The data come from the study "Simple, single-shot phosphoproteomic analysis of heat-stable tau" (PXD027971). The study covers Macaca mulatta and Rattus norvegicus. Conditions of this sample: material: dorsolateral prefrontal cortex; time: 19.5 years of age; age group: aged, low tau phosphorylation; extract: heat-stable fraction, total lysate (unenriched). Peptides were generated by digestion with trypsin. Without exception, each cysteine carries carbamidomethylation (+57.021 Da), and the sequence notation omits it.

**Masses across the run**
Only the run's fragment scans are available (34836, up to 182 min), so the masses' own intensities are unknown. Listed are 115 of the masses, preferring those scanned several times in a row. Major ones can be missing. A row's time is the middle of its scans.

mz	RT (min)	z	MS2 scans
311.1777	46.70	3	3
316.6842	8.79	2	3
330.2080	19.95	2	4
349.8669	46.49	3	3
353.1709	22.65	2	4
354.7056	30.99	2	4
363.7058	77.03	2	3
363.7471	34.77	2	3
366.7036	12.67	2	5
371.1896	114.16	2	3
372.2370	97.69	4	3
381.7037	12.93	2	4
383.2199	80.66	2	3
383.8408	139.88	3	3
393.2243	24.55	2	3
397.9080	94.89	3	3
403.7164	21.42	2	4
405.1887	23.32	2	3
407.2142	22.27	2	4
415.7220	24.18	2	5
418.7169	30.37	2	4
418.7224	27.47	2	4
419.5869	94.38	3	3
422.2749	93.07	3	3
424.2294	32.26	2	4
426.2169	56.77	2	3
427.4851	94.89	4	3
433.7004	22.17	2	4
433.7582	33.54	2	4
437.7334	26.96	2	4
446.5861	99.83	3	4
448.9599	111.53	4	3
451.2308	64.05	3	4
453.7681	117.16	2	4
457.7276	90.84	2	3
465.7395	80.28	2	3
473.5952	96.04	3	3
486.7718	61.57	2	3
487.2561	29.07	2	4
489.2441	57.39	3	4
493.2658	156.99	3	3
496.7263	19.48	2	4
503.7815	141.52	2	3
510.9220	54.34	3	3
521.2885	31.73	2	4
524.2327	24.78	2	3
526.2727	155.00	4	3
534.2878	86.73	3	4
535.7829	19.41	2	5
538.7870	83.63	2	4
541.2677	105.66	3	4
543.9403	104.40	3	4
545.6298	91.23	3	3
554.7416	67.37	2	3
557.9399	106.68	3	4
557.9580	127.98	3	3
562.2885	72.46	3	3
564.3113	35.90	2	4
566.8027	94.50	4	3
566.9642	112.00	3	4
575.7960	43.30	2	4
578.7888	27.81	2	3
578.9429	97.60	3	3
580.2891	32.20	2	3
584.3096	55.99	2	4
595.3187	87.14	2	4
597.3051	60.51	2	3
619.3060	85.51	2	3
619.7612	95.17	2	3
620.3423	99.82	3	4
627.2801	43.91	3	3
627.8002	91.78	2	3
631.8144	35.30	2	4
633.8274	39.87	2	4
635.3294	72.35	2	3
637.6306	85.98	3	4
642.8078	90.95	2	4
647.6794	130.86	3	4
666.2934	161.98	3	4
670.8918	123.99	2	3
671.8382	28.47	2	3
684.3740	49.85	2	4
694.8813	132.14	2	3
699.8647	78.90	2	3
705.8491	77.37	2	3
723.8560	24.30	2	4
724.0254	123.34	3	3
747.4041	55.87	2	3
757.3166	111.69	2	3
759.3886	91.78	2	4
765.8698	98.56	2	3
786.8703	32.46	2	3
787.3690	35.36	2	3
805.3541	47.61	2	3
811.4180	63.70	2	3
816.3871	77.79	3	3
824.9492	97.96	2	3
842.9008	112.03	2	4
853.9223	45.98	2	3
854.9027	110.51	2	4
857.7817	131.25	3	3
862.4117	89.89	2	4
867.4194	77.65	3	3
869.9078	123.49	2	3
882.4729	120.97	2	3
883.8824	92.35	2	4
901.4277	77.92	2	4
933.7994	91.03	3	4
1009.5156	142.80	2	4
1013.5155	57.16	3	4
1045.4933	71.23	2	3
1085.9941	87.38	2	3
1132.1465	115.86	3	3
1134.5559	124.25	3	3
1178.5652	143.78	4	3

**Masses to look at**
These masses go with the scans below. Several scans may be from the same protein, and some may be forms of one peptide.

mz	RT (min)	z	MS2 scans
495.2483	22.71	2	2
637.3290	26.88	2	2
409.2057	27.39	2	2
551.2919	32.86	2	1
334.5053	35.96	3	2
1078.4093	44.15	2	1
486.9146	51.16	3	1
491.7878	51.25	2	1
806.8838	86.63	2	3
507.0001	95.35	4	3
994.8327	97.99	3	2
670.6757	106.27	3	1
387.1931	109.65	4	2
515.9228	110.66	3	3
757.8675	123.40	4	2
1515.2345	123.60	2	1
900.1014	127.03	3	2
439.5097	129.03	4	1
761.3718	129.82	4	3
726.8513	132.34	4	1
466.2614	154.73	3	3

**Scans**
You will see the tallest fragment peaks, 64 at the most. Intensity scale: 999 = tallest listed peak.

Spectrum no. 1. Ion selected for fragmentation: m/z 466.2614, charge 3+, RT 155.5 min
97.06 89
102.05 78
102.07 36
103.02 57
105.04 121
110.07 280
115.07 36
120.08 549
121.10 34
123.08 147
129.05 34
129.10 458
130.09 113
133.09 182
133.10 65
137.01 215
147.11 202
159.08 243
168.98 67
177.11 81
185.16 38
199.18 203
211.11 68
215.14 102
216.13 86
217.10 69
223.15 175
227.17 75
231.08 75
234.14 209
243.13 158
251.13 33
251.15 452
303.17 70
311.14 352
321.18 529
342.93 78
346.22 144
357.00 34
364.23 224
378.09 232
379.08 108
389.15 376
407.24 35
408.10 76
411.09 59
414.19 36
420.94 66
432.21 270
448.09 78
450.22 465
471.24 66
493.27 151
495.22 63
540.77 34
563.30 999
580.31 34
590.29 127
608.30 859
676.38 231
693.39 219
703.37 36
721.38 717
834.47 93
Peak annotations:
mz,ion
147.11,y1 +K
234.14,y2 +S
321.18,y3 +S
450.22,y4 +E
563.30,y5 +I
676.38,y6 +I
251.15,b2 +HL
364.23,b3 +I
493.27,b4 +E
608.30,b5 +D
721.38,b6 +L
834.47,b7 +I
129.10,y1-H2O
130.09,y1-NH3
216.13,y2-H2O
303.17,y3-H2O
432.21,y4-H2O
217.10,y4-NH3++
346.22,b3-H2O
590.29,b5-H2O
703.37,b6-H2O
223.15,a2
580.31,a5
693.39,a6
199.18,int(LI-CO)
215.14,int(IE-CO)
227.17,int(LI)
243.13,int(IE)
471.24,int(LIED)
102.05,E immonium
110.07,H immonium
Proposed peptide: HLIEDLIIESSK
Probability correct: 0.99
Could also be: -

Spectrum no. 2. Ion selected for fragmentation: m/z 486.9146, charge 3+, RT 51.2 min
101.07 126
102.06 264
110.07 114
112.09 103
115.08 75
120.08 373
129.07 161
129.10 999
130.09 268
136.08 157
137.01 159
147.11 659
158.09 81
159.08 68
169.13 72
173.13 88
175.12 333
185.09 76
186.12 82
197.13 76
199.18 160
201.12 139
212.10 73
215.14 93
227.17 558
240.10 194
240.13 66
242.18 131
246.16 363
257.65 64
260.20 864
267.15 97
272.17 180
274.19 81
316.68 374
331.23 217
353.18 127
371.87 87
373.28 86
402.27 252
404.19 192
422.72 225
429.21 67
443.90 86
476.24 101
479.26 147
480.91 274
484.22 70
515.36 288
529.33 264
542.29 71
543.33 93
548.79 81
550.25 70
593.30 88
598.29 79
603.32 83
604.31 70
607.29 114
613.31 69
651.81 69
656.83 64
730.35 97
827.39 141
Peak annotations:
mz,ion
175.12,y1 +R
246.16,y2 +A
476.24,y4 +TE
316.68,y5++ +R
422.72,y7++ +PD
479.26,y8++ +L
371.87,y9+++ +R
443.90,y11+++ +SE
827.39,b7
607.29,b10++ +RTE
158.09,y1-NH3
730.35,y6-NH3
548.79,y9-NH3++
613.31,y10-NH3++
656.83,y11-NH3++
484.22,b4-H2O
102.06,a1
480.91,prec-H2O+++
112.09,R-NH3 immonium
Proposed peptide: ESERLPDRTEAR
Probability correct: 0.99
Could also be: -

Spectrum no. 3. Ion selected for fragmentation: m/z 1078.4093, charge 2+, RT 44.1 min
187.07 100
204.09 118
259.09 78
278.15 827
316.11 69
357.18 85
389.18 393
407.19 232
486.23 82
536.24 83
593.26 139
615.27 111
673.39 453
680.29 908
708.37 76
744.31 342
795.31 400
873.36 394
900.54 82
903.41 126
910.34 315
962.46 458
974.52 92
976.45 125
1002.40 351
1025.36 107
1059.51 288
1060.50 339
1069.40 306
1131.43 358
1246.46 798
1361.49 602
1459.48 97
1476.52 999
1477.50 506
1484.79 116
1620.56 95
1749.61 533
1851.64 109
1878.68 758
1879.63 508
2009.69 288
Peak annotations:
mz,ion
278.15,y2 +MK
407.19,y3 +E
536.24,y4 +E
593.26,y5 +G
680.29,y6 +S
795.31,y7 +D
910.34,y8 +D
1025.36,y9 +D
357.18,b3 +RAE
486.23,b4 +E
615.27,b5 +E
744.31,b6 +E
873.36,b7 +E
1002.40,b8 +E
1131.43,b9 +E
1246.46,b10 +D
1361.49,b11 +D
1476.52,b12 +D
1620.56,b14 +SG
1749.61,b15 +E
1878.68,b16 +E
2009.69,b17 +M
389.18,y3-H2O
1459.48,b12-NH3
1069.40,prec-H2O++
187.07,int(GE)
316.11,int(GEE)
Proposed peptide: RAEEEEEEEDDDSGEEMK
Probability correct: 0.99
Could also be: -

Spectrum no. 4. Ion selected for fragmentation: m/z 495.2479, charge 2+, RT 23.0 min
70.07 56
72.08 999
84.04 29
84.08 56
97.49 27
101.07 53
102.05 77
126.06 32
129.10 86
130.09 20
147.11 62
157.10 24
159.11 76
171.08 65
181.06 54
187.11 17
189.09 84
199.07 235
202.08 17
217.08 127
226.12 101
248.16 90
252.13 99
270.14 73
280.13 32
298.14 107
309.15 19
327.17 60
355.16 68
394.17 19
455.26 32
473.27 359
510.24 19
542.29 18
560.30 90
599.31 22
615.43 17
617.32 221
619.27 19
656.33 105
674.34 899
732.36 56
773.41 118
Peak annotations:
mz,ion
147.11,y1 +K
248.16,y2 +T
473.27,y4 +PQ
560.30,y5 +S
617.32,y6 +G
674.34,y7 +G
773.41,y8 +V
217.08,b2 +ES
129.10,y1-H2O
130.09,y1-NH3
455.26,y4-H2O
542.29,y5-H2O
599.31,y6-H2O
656.33,y7-H2O
199.07,b2-H2O
298.14,b3-H2O
355.16,b4-H2O
102.05,a1
189.09,a2
157.10,int(VG)
159.11,int(SV-CO)
187.11,int(SV)
202.08,int(GGS)
226.12,int(PQ)
309.15,int(PQT-H2O)
327.17,int(PQT)
70.07,P immonium
72.08,V immonium
84.04,E-H2O immonium
84.08,K-NH3 immonium
101.07,Q immonium
Proposed peptide: ESVGGSPQTK
Probability correct: 0.99
Could also be: -

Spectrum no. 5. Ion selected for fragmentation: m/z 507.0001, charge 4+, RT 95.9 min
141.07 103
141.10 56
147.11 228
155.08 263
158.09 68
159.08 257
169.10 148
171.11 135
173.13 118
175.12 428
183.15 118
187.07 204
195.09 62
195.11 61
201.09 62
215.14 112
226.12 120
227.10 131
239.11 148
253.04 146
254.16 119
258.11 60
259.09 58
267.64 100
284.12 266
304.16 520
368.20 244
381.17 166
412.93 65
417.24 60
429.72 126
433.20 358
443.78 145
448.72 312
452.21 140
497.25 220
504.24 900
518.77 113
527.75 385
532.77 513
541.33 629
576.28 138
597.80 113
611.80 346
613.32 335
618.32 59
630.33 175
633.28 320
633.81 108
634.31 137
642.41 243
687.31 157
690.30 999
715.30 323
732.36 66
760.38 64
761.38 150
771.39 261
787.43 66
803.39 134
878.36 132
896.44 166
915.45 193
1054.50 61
Peak annotations:
mz,ion
175.12,y1 +R
304.16,y2 +E
433.20,y3 +E
504.24,y4 +A
633.28,y5 +E
690.30,y6 +G
803.39,y7 +L
159.08,b2 +SA
771.39,b8
1054.50,b11 +PGE
527.75,b11++
576.28,b12++ +P
611.80,b13++ +A
158.09,y1-NH3
141.07,b2-H2O
141.10,int(AP-CO)
155.08,int(PG)
169.10,int(AP)
171.11,int(LG)
187.07,int(GE)
195.09,int(GH)
201.09,int(EA)
226.12,int(APG)
227.10,int(EP)
258.11,int(GEA)
259.09,int(EE)
284.12,int(PGE)
381.17,int(PGEP)
452.21,int(PGEPA)
613.32,int(PGHALH)
Proposed peptide: SAPGHALHPGEPALGEAEER
Probability correct: 0.99
Could also be: -

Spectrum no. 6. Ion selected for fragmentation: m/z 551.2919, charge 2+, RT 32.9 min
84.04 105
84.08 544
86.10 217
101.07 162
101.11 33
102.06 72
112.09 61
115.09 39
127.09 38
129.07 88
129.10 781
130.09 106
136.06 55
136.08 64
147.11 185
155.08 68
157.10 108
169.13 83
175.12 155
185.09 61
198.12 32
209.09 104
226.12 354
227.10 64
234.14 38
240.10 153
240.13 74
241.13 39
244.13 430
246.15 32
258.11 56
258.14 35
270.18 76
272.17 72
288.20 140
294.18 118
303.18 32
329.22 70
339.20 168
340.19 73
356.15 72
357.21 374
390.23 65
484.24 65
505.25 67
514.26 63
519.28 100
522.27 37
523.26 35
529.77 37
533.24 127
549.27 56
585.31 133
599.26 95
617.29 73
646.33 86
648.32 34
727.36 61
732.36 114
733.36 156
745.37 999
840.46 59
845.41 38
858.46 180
Peak annotations:
mz,ion
147.11,y1 +K
390.23,y3 +KD
519.28,y4 +E
648.32,y5 +E
745.37,y6 +P
858.46,y7 +I
244.13,b2 +DK
357.21,b3 +I
129.10,y1-H2O
130.09,y1-NH3
727.36,y6-H2O
226.12,b2-H2O
227.10,b2-NH3
339.20,b3-H2O
340.19,b3-NH3
329.22,a3
240.13,int(EK-H2O)
258.14,int(EK)
356.15,int(PEE)
599.26,int(PEEKD)
84.04,E-H2O immonium
84.08,K-NH3 immonium
86.10,L/I immonium
101.11,K immonium
102.06,E immonium
Proposed peptide: DKIPEEKDK
Probability correct: 0.99
Could also be: -

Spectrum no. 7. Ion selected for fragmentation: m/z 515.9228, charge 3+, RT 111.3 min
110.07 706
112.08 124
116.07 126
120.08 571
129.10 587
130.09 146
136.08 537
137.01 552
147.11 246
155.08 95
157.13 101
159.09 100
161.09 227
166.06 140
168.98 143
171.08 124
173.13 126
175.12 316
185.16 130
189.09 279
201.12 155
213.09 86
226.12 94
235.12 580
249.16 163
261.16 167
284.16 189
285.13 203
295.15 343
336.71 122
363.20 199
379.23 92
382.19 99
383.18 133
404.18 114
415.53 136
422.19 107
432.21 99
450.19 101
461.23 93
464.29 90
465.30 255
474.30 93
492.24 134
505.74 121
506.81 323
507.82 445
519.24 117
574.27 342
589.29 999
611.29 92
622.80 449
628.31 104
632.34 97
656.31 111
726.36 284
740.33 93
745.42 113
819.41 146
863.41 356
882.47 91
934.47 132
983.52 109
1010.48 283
Peak annotations:
mz,ion
175.12,y1 +R
363.20,y3 +TS
492.24,y4 +E
589.29,y5 +P
295.15,y5++
726.36,y6 +H
863.41,y7 +H
432.21,y7++
1010.48,y8 +F
505.74,y8++
574.27,y9++ +H
622.80,y10++ +P
415.53,y10+++
189.09,b2 +TS
171.08,b2-H2O
284.16,b3-H2O
161.09,a2
173.13,int(SL-CO)
201.12,int(SL)
235.12,int(PH)
285.13,int(HF)
382.19,int(PHF)
422.19,int(HFH)
519.24,int(PHFH)
656.31,int(PHFHH)
110.07,H immonium
120.08,F immonium
Proposed peptide: TSLPHFHHPETSR
Probability correct: 0.99
Could also be: -

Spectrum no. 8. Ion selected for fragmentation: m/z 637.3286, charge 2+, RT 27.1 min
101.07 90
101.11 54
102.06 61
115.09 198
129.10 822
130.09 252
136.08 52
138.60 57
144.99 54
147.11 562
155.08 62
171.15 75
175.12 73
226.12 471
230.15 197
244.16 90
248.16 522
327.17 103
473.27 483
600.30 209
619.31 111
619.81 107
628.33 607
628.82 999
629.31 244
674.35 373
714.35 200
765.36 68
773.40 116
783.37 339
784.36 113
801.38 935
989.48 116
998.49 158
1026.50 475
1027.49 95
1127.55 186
Against scan 4, the neutral mass is about 284.16 Da heavier. Shared peaks include that scan's y1, y2, y4 and y7.
Peak annotations:
mz,ion
147.11,y1 +K
248.16,y2 +T
473.27,y4 +PQ
674.35,y7 +GGS
989.48,y10 +ESV
600.30,b5
714.35,b7 +GG
801.38,b8 +S
1026.50,b10 +PQ
1127.55,b11 +T
129.10,y1-H2O
130.09,y1-NH3
230.15,y2-H2O
783.37,b8-H2O
784.36,b8-NH3
101.07,a1
628.33,prec-H2O++
628.82,prec-NH3++
226.12,int(PQ)
327.17,int(PQT)
101.11,K immonium
102.06,E immonium
Proposed peptide: QRESVGGSPQTK
Probability correct: 0.99
Could also be: -

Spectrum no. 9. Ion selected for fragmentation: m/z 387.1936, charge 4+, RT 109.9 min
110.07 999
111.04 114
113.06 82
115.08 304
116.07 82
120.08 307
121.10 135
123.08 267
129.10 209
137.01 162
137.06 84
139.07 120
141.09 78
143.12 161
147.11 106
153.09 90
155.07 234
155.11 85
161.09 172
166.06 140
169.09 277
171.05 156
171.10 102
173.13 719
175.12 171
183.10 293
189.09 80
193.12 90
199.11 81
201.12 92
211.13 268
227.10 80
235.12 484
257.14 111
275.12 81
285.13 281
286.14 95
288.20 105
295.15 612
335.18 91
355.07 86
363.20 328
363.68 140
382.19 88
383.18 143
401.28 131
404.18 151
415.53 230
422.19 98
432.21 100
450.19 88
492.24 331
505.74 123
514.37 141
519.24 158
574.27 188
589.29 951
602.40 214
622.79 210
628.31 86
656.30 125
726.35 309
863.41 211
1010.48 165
Same neutral mass as scan 7, at another charge. The peaks in common include scan 7's y5++, y6, y7, y8, y8++, y9++, y10++ and y10+++.
Peak annotations:
mz,ion
175.12,y1 +R
363.20,y3 +TS
492.24,y4 +E
589.29,y5 +P
295.15,y5++
726.35,y6 +H
363.68,y6++
863.41,y7 +H
1010.48,y8 +F
505.74,y8++
574.27,y9++ +H
383.18,y9+++
622.79,y10++ +P
415.53,y10+++
189.09,b2 +TS
286.14,y5-H2O++
161.09,a2
173.13,int(SL-CO)
199.11,int(PE-CO)
201.12,int(SL)
227.10,int(PE)
235.12,int(PH)
257.14,int(HF-CO)
275.12,int(HH)
285.13,int(HF)
382.19,int(PHF)
422.19,int(HFH)
519.24,int(PHFH)
656.30,int(PHFHH)
110.07,H immonium
120.08,F immonium
Proposed peptide: TSLPHFHHPETSR
Probability correct: 0.99
Could also be: -

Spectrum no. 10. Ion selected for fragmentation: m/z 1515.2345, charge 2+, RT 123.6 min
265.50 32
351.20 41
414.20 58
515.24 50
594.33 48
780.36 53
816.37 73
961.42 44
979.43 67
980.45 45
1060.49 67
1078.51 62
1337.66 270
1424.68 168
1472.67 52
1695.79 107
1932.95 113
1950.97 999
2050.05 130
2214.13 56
Peak annotations:
mz,ion
351.20,y3 +GFK
594.33,y5 +DK
1337.66,y12
1424.68,y13 +S
1950.97,y19
2050.05,y20 +V
816.37,b8
979.43,b9 +Y
1078.51,b10 +V
1932.95,y19-H2O
961.42,b9-H2O
1060.49,b10-H2O
414.20,int(QGLD)
Proposed peptide: TEATQGLDYVPSAGTISPTSSLEEDKGFK at M+1
Probability correct: 0.90
Could also be: -

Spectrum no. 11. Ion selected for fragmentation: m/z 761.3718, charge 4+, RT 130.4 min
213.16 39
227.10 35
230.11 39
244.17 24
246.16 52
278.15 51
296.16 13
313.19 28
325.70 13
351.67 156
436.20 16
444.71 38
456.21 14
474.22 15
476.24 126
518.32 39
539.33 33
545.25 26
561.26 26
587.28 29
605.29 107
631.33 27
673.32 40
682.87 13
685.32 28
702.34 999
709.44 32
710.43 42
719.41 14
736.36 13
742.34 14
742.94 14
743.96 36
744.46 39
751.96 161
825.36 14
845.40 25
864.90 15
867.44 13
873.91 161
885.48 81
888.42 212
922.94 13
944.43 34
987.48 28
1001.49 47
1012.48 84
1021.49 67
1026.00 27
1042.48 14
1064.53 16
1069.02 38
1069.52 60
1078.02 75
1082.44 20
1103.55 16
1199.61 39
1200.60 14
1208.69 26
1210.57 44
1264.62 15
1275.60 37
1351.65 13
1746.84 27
Peak annotations:
mz,ion
246.16,y2 +AR
476.24,y4 +TE
605.29,y5 +E
702.34,y6 +P
351.67,y6++
888.42,y7 +W
444.71,y7++
1001.49,y8 +L
1199.61,y10 +PT
474.22,b4
545.25,b5 +A
673.32,b6 +Q
944.43,b9 +SPS
1275.60,b12 +PPH
736.36,b14++ +PV
845.40,b16++ +SM
873.91,b17++ +G
1021.49,b20++ +PPT
1078.02,b21++ +L
230.11,y4-NH3++
587.28,y5-H2O
685.32,y6-NH3
436.20,y7-NH3++
456.21,b4-H2O
742.34,b7-H2O
561.26,b11-NH3++
864.90,b17-H2O++
1012.48,b20-H2O++
1069.02,b21-H2O++
1069.52,b21-NH3++
227.10,int(PE)
278.15,int(PPT-H2O)
296.16,int(PPT)
Proposed peptide: SEKEAQSPSPPHPVSMGPPTLWPETEAR
Probability correct: 0.99
Could also be: -

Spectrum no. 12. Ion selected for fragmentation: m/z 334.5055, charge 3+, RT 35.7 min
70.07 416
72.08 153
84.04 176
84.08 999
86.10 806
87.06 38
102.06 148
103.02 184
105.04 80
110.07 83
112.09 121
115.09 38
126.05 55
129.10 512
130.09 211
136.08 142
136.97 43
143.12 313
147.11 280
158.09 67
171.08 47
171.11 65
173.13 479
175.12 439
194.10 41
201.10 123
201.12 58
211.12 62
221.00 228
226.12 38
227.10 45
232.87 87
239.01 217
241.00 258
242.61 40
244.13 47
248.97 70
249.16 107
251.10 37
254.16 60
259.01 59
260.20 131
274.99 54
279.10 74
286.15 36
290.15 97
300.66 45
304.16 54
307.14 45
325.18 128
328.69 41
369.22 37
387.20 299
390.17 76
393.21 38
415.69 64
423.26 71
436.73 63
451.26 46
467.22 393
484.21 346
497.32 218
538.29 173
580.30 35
Peak annotations:
mz,ion
175.12,y1 +R
290.15,y2 +D
387.20,y3 +P
194.10,y3++
328.69,y5++ +RL
393.21,y6++ +E
436.73,y7++ +S
158.09,y1-NH3
484.21,b4-H2O
242.61,b4-H2O++
102.06,a1
70.07,P immonium
84.04,E-H2O immonium
86.10,L/I immonium
112.09,R-NH3 immonium
Proposed peptide: ESERLPDR
Probability correct: 0.99
Could also be: -

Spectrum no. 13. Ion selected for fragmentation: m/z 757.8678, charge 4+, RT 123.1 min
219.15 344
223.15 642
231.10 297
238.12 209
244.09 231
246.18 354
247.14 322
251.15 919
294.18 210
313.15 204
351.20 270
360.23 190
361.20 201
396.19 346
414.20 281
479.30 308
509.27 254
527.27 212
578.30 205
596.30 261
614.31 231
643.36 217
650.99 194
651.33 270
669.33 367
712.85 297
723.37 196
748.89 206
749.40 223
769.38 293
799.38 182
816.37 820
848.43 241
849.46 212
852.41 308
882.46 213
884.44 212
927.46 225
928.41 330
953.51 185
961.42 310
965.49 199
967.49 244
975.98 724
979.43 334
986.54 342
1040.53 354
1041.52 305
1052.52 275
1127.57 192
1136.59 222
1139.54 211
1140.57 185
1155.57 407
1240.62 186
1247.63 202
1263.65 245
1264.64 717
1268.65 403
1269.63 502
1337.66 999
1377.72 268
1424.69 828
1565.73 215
Peak annotations:
mz,ion
294.18,y2 +FK
351.20,y3 +G
479.30,y4 +K
723.37,y6 +ED
852.41,y7 +E
965.49,y8 +L
1052.52,y9 +S
1139.54,y10 +S
1337.66,y12 +PT
669.33,y12++
1424.69,y13 +S
712.85,y13++
769.38,y14++ +I
848.43,y16++ +GT
927.46,y18++ +SA
975.98,y19++ +P
650.99,y19+++
231.10,b2 +TE
816.37,b8
979.43,b9 +Y
1155.57,y22-H2O++
961.42,b9-H2O
313.15,int(PSAG)
414.20,int(QGLD)
651.33,y19+++ isotope
Proposed peptide: TEATQGLDYVPSAGTISPTSSLEEDKGFK
Probability correct: 0.99
Could also be: -

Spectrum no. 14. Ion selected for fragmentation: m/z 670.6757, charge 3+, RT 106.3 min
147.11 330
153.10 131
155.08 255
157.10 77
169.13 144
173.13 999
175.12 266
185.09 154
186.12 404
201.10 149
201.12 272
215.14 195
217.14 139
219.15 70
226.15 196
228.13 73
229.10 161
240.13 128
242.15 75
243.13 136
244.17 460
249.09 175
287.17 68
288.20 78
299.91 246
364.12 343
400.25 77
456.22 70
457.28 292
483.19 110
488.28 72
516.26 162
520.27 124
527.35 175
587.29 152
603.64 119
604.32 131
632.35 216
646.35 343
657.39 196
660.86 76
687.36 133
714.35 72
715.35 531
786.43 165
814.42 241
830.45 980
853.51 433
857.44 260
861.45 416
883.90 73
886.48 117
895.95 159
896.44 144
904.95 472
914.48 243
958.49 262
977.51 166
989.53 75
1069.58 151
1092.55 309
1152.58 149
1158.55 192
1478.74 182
Peak annotations:
mz,ion
147.11,y1 +K
520.27,y5
857.44,y8 +SLH
958.49,y9 +T
904.95,y16++
603.64,y16+++
201.12,b2 +SL
914.48,b8
1152.58,b10 +HT
895.95,y16-H2O++
896.44,y16-NH3++
173.13,a2
714.35,int(PDRTPF)
715.35,int(PDRTPF) isotope
Proposed peptide: SLPDRTPFHTSLHQGTSK at M+1
Probability correct: 0.65
Could also be: none of these (0.35)

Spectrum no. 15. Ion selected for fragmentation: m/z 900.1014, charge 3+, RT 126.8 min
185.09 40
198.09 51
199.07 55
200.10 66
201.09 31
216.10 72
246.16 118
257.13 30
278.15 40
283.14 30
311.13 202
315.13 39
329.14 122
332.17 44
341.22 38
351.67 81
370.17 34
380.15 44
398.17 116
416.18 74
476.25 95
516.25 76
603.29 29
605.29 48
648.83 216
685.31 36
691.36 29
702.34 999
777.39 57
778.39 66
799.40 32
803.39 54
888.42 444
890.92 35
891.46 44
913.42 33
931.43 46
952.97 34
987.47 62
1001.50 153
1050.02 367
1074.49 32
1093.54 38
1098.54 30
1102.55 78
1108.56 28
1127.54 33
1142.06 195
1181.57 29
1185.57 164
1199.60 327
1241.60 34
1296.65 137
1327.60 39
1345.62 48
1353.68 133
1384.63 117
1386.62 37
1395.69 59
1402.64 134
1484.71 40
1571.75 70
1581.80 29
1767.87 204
Compared with scan 11, this peptide measures about 344.18 Da lighter. Recurring here: that scan's y2, y4, y5, y6, y6++, y7, y8 and y10. Shifted by that mass: that scan's b6 to 329.14 (b3 here), b12 to 931.43 (b9 here).
Peak annotations:
mz,ion
246.16,y2 +AR
476.25,y4 +TE
605.29,y5 +E
702.34,y6 +P
351.67,y6++
888.42,y7 +W
1001.50,y8 +L
1102.55,y9 +T
1199.60,y10 +P
1296.65,y11 +P
648.83,y11++
1353.68,y12 +G
1484.71,y13 +M
1571.75,y14 +S
1767.87,y16 +PV
952.97,y17++ +H
1050.02,y19++ +PP
1093.54,y20++ +S
1142.06,y21++ +P
1185.57,y22++ +S
201.09,b2 +EA
329.14,b3 +Q
416.18,b4 +S
931.43,b9
1127.54,b11 +PV
1345.62,b13 +SM
1402.64,b14 +G
685.31,y6-NH3
311.13,b3-H2O
398.17,b4-H2O
913.42,b9-H2O
1327.60,b13-H2O
1384.63,b14-H2O
185.09,int(SP)
198.09,int(QS-H2O)
200.10,int(AQ)
216.10,int(QS)
332.17,int(PPH)
516.25,int(PSPPH)
Proposed peptide: EAQSPSPPHPVSMGPPTLWPETEAR
Probability correct: 0.99
Could also be: -

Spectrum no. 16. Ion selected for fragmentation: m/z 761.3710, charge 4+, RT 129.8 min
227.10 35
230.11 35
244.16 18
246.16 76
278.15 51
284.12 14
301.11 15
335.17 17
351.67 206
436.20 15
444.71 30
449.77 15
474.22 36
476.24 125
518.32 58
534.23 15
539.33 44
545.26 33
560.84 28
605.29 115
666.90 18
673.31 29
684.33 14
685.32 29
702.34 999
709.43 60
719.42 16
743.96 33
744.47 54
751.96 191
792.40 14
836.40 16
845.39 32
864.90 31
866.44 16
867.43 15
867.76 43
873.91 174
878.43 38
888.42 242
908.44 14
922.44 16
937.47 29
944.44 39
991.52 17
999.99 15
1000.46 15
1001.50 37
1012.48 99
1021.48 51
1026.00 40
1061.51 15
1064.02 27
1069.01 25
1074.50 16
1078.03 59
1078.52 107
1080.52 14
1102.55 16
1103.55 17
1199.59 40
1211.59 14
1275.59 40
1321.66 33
Same precursor as scan 11. Shared peaks include that scan's y4, y5, y6, y6++, y7, y7++, y8 and y10.
Peak annotations:
mz,ion
246.16,y2 +AR
476.24,y4 +TE
605.29,y5 +E
702.34,y6 +P
351.67,y6++
888.42,y7 +W
444.71,y7++
1001.50,y8 +L
1102.55,y9 +T
1199.59,y10 +P
474.22,b4
545.26,b5 +A
673.31,b6 +Q
944.44,b9 +SPS
1275.59,b12 +PPH
845.39,b16++
873.91,b17++ +G
922.44,b18++ +P
1021.48,b20++ +PT
1078.03,b21++ +L
230.11,y4-NH3++
684.33,y6-H2O
685.32,y6-NH3
436.20,y7-NH3++
836.40,b16-H2O++
864.90,b17-H2O++
1012.48,b20-H2O++
1069.01,b21-H2O++
227.10,int(PE)
1103.55,y9 isotope
Proposed peptide: SEKEAQSPSPPHPVSMGPPTLWPETEAR
Probability correct: 0.99
Could also be: -

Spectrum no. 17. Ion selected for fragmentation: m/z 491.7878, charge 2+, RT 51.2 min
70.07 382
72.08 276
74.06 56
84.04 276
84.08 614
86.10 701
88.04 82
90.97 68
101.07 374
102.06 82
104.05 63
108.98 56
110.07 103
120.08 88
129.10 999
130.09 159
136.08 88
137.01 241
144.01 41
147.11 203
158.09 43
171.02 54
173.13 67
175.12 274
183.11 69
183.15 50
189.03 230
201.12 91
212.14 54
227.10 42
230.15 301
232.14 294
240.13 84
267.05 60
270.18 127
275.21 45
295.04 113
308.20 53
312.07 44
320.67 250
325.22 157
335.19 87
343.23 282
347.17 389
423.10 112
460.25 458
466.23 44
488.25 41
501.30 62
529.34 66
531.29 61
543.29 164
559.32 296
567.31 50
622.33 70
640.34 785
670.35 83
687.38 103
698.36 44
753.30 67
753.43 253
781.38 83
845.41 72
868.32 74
Peak annotations:
mz,ion
175.12,y1 +R
543.29,y5
640.34,y6 +P
320.67,y6++
753.43,y7 +L
230.15,b2 +TK
343.23,b3 +L
158.09,y1-NH3
622.33,y6-H2O
212.14,b2-H2O
325.22,b3-H2O
74.06,a1
308.20,int(LPP)
466.23,int(PPGVD)
70.07,P immonium
72.08,V immonium
84.08,K-NH3 immonium
86.10,L/I immonium
88.04,D immonium
Proposed peptide: TKLPPGVDR
Probability correct: 0.98
Could also be: -

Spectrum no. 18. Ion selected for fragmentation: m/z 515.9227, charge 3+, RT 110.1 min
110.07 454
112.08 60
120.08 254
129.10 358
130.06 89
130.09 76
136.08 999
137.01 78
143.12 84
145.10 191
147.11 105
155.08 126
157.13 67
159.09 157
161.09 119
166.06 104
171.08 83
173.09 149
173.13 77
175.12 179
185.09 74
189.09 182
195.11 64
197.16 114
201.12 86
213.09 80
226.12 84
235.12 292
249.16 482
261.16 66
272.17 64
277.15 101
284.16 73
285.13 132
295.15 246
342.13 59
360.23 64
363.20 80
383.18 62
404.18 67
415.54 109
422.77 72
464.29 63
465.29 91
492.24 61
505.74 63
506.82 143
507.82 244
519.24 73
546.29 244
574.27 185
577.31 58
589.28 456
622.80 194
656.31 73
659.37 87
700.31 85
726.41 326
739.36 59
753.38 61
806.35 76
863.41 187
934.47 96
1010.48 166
The same precursor as scan 7. Shared peaks include that scan's y4, y5++, y7, y8, y8++, y9++, y10++ and y10+++.
Peak annotations:
mz,ion
175.12,y1 +R
363.20,y3 +TS
492.24,y4 +E
295.15,y5++ +P
863.41,y7 +HH
1010.48,y8 +F
505.74,y8++
574.27,y9++ +H
622.80,y10++ +P
415.54,y10+++
189.09,b2 +TS
171.08,b2-H2O
284.16,b3-H2O
161.09,a2
519.24,int(PHFH)
656.31,int(PHFHH)
110.07,H immonium
120.08,F immonium
Proposed peptide: TSLPHFHHPETSR
Probability correct: 0.99
Could also be: -

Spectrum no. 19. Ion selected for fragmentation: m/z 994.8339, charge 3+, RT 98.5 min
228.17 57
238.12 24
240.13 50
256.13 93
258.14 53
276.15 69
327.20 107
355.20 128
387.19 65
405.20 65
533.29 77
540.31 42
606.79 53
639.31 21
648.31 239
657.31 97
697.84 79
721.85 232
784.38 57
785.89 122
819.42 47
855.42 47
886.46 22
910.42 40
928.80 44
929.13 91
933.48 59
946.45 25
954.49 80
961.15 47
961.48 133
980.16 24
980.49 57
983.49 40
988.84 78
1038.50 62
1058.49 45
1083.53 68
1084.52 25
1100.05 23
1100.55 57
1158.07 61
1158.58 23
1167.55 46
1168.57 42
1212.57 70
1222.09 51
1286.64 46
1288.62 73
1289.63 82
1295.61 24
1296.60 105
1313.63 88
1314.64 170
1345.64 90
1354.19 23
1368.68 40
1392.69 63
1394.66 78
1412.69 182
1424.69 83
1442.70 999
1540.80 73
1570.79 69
Peak annotations:
mz,ion
276.15,y2 +EK
405.20,y3 +E
533.29,y4 +K
933.48,y8
1288.62,y11 +PEE
1345.64,y12 +G
1442.70,y13 +P
721.85,y13++
1570.79,y14 +K
785.89,y14++
1100.05,y20++
1222.09,y22++ +ED
1314.64,y24++ +GK
1392.69,y26++ +GV
928.80,y26+++
961.15,y27+++ +P
256.13,b3 +TPG
355.20,b4 +V
540.31,b6 +GK
784.38,b8 +ED
855.42,b9 +A
954.49,b10 +V
1083.53,b11 +E
1212.57,b12 +E
606.79,b12++
1313.63,b13 +T
657.31,b13++
1412.69,b14 +V
1540.80,b15 +K
819.42,b16++ +P
1289.63,b25++
258.14,y2-H2O
387.19,y3-H2O
1424.69,y13-H2O
238.12,b3-H2O
1295.61,b13-H2O
1296.60,b13-NH3
648.31,b13-H2O++
1394.66,b14-H2O
697.84,b14-H2O++
327.20,a4
228.17,int(VK)
929.13,y26+++ isotope
961.48,y27+++ isotope
1100.55,y20++ isotope
Proposed peptide: TPGVGKEDAVEETVKPGPEEGTLEKEEK
Probability correct: 0.99
Could also be: -

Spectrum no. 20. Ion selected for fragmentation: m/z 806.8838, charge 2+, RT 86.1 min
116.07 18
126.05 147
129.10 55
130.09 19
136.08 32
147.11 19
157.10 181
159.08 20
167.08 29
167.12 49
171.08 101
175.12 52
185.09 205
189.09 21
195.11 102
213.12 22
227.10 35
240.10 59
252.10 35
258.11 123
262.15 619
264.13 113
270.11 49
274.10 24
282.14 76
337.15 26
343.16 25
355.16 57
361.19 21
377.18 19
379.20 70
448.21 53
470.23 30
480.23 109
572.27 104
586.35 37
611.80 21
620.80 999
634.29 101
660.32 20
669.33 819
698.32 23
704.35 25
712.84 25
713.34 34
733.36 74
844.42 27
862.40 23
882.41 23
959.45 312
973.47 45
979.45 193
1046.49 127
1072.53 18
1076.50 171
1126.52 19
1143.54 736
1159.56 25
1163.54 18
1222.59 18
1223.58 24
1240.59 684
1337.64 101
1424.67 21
Peak annotations:
mz,ion
175.12,y1 +R
262.15,y2 +S
377.18,y3 +D
448.21,y4 +A
634.29,y5 +W
733.36,y6 +V
862.40,y7 +E
959.45,y8 +P
480.23,y8++
1046.49,y9 +S
1143.54,y10 +P
572.27,y10++
1240.59,y11 +P
620.80,y11++
1337.64,y12 +P
669.33,y12++
1424.67,y13 +S
712.84,y13++
189.09,b2 +ST
470.23,b5 +SPP
1222.59,y11-H2O
611.80,y11-H2O++
660.32,y12-H2O++
171.08,b2-H2O
258.11,b3-H2O
355.16,b4-H2O
157.10,int(SP-CO)
167.08,int(SP-H2O)
167.12,int(PP-CO)
185.09,int(SP)
195.11,int(PP)
227.10,int(PE)
264.13,int(SPP-H2O)
274.10,int(ADS)
282.14,int(SPP)
379.20,int(SPPP)
698.32,int(PEVWAD)
713.34,y13++ isotope
1223.58,y11-H2O isotope
Proposed peptide: STSPPPSPEVWADSR
Probability correct: 0.99
Could also be: -

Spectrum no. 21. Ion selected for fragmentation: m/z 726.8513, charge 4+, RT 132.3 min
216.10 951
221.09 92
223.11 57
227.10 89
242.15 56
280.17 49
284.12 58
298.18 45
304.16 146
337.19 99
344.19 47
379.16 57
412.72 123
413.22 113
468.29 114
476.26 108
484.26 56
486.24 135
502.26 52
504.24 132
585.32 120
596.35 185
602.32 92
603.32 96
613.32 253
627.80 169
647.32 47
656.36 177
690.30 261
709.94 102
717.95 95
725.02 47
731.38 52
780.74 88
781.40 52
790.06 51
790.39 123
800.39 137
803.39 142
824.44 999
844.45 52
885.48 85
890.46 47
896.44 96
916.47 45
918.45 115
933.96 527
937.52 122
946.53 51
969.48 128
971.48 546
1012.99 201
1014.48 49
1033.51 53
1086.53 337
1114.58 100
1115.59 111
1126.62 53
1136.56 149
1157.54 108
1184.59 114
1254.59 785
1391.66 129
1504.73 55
Against scan 5, this peptide measures about 879.40 Da heavier. Recurring here: scan 5's y2, y4, y6 and y7.
Peak annotations:
mz,ion
304.16,y2 +ER
504.24,y4 +AE
690.30,y6 +GE
803.39,y7 +L
971.48,y9 +PA
486.24,y9++
1157.54,y11 +GE
1254.59,y12 +P
627.80,y12++
1391.66,y13 +H
1504.73,y14 +L
933.96,y18++
969.48,y19++ +A
1012.99,y20++ +S
1086.53,y21++ +F
1184.59,y23++ +PV
790.06,y23+++
216.10,b2 +SQ
379.16,b3 +Y
1136.56,b23++
221.09,int(YG)
227.10,int(EP)
242.15,int(ALG)
280.17,int(TPV-H2O)
284.12,int(PGE)
298.18,int(TPV)
344.19,int(PVF)
476.26,int(PGHAL)
502.26,int(PVFSA)
613.32,int(PGHALH)
790.39,y23+++ isotope
Proposed peptide: SQYGTPVFSAPGHALHPGEPALGEAEER
Probability correct: 0.99
Could also be: -

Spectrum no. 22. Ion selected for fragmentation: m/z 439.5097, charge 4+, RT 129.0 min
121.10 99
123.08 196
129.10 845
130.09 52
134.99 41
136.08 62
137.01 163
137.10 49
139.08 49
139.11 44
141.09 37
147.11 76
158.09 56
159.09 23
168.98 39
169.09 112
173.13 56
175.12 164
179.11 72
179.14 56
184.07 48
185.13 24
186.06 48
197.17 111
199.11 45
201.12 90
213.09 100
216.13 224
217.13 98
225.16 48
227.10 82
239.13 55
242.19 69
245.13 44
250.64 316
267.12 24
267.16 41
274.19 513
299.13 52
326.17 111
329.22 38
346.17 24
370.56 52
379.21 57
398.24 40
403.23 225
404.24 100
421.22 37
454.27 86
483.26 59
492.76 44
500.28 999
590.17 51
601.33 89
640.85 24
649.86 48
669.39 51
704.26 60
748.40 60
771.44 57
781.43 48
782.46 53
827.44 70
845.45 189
Peak annotations:
mz,ion
175.12,y1 +R
274.19,y2 +V
403.23,y3 +E
500.28,y4 +P
250.64,y4++
601.33,y5 +T
748.40,y6 +F
845.45,y7 +P
649.86,y11++
242.19,b2 +KL
329.22,b3 +S
669.39,b6 +KPD
158.09,y1-NH3
483.26,y4-NH3
827.44,y7-H2O
640.85,y11-H2O++
225.16,b2-NH3
173.13,int(LS-CO)
199.11,int(TP)
201.12,int(LS)
213.09,int(PD)
216.13,int(SK)
217.13,int(PF-CO)
227.10,int(PE)
245.13,int(PF)
326.17,int(PDL)
346.17,int(PFT)
454.27,int(KPDL)
Proposed peptide: KLSKPDLKPFTPEVR
Probability correct: 0.50
Could also be: KISKPDLKPFTPEVR (0.50)

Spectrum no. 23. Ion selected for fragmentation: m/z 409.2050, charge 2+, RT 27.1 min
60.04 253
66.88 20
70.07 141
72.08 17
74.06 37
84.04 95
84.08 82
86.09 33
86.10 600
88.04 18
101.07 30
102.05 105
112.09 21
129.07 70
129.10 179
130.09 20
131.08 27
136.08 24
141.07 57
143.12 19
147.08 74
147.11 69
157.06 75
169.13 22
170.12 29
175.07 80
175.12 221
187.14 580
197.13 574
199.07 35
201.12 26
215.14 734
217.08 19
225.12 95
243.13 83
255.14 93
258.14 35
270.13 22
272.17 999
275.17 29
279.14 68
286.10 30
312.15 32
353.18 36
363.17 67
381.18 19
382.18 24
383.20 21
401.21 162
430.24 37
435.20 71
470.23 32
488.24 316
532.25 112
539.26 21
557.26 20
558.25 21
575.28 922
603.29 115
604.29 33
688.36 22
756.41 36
Peak annotations:
mz,ion
175.12,y1 +R
272.17,y2 +P
401.21,y3 +E
488.24,y4 +S
575.28,y5 +S
688.36,y6 +L
243.13,b2 +EL
255.14,y2-NH3
383.20,y3-H2O
470.23,y4-H2O
557.26,y5-H2O
558.25,y5-NH3
279.14,y5-H2O++
225.12,b2-H2O
312.15,b3-H2O
102.05,a1
215.14,a2
147.08,int(SS-CO)
157.06,int(SS-H2O)
175.07,int(SS)
199.07,int(SE-H2O)
201.12,int(LS)
217.08,int(SE)
60.04,S immonium
70.07,P immonium
84.04,E-H2O immonium
86.10,L/I immonium
112.09,R-NH3 immonium
Proposed peptide: ELSSEPR
Probability correct: 0.99
Could also be: -

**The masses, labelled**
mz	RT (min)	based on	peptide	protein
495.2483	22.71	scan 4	ESVGGSPQTK	DMTN
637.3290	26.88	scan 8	QRESVGGSPQTK	DMTN
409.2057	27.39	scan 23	ELSSEPR	Microtubule associated protein 1A (G7MX09)
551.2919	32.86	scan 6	DKIPEEKDK	a variant or close relative of Microtubule associated protein 1A (G7MX09)
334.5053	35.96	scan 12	ESERLPDR	Microtubule associated protein 1A (G7MX09)
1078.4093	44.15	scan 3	RAEEEEEEEDDDSGEEMK	DMTN
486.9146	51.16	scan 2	ESERLPDRTEAR	Microtubule associated protein 1A (G7MX09)
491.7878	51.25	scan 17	TKLPPGVDR	DMTN
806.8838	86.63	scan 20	STSPPPSPEVWADSR	DMTN
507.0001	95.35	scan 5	SAPGHALHPGEPALGEAEER	Microtubule associated protein 1A (G7MX09)
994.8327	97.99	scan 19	TPGVGKEDAVEETVKPGPEEGTLEKEEK	Microtubule associated protein 1A (G7MX09)
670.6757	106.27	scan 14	SLPDRTPFHTSLHQGTSK at M+1 (uncertain)	DMTN, if the peptide is right
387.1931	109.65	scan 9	TSLPHFHHPETSR	DMTN
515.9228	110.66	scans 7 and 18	TSLPHFHHPETSR	DMTN
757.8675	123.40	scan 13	TEATQGLDYVPSAGTISPTSSLEEDKGFK	Microtubule associated protein 1A (G7MX09)
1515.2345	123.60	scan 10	TEATQGLDYVPSAGTISPTSSLEEDKGFK at M+1	Microtubule associated protein 1A (G7MX09)
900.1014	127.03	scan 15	EAQSPSPPHPVSMGPPTLWPETEAR	a variant or close relative of Microtubule associated protein 1A (G7MX09)
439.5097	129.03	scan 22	KLSKPDLKPFTPEVR (I or L uncertain)	Microtubule associated protein 1A (G7MX09)
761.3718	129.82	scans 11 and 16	SEKEAQSPSPPHPVSMGPPTLWPETEAR	a variant or close relative of Microtubule associated protein 1A (G7MX09)
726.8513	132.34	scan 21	SQYGTPVFSAPGHALHPGEPALGEAEER	Microtubule associated protein 1A (G7MX09)
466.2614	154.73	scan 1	HLIEDLIIESSK	DMTN

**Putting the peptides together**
- Scans 1, 3, 4, 7, 8, 9, 17, 18 and 20: 7 peptides of Dematin (DMTN, I0FPW9). These scans cover residues 90-104, 123-135, 149-172, 214-231 and 356-364 of its 405 residues. Scan 14 may belong here too.
- Scans 2, 5, 6, 10, 11, 12, 13, 15, 16, 19, 21, 22 and 23: 11 peptides of Microtubule associated protein 1A (EGK_17426, G7MX09) or of its close relatives.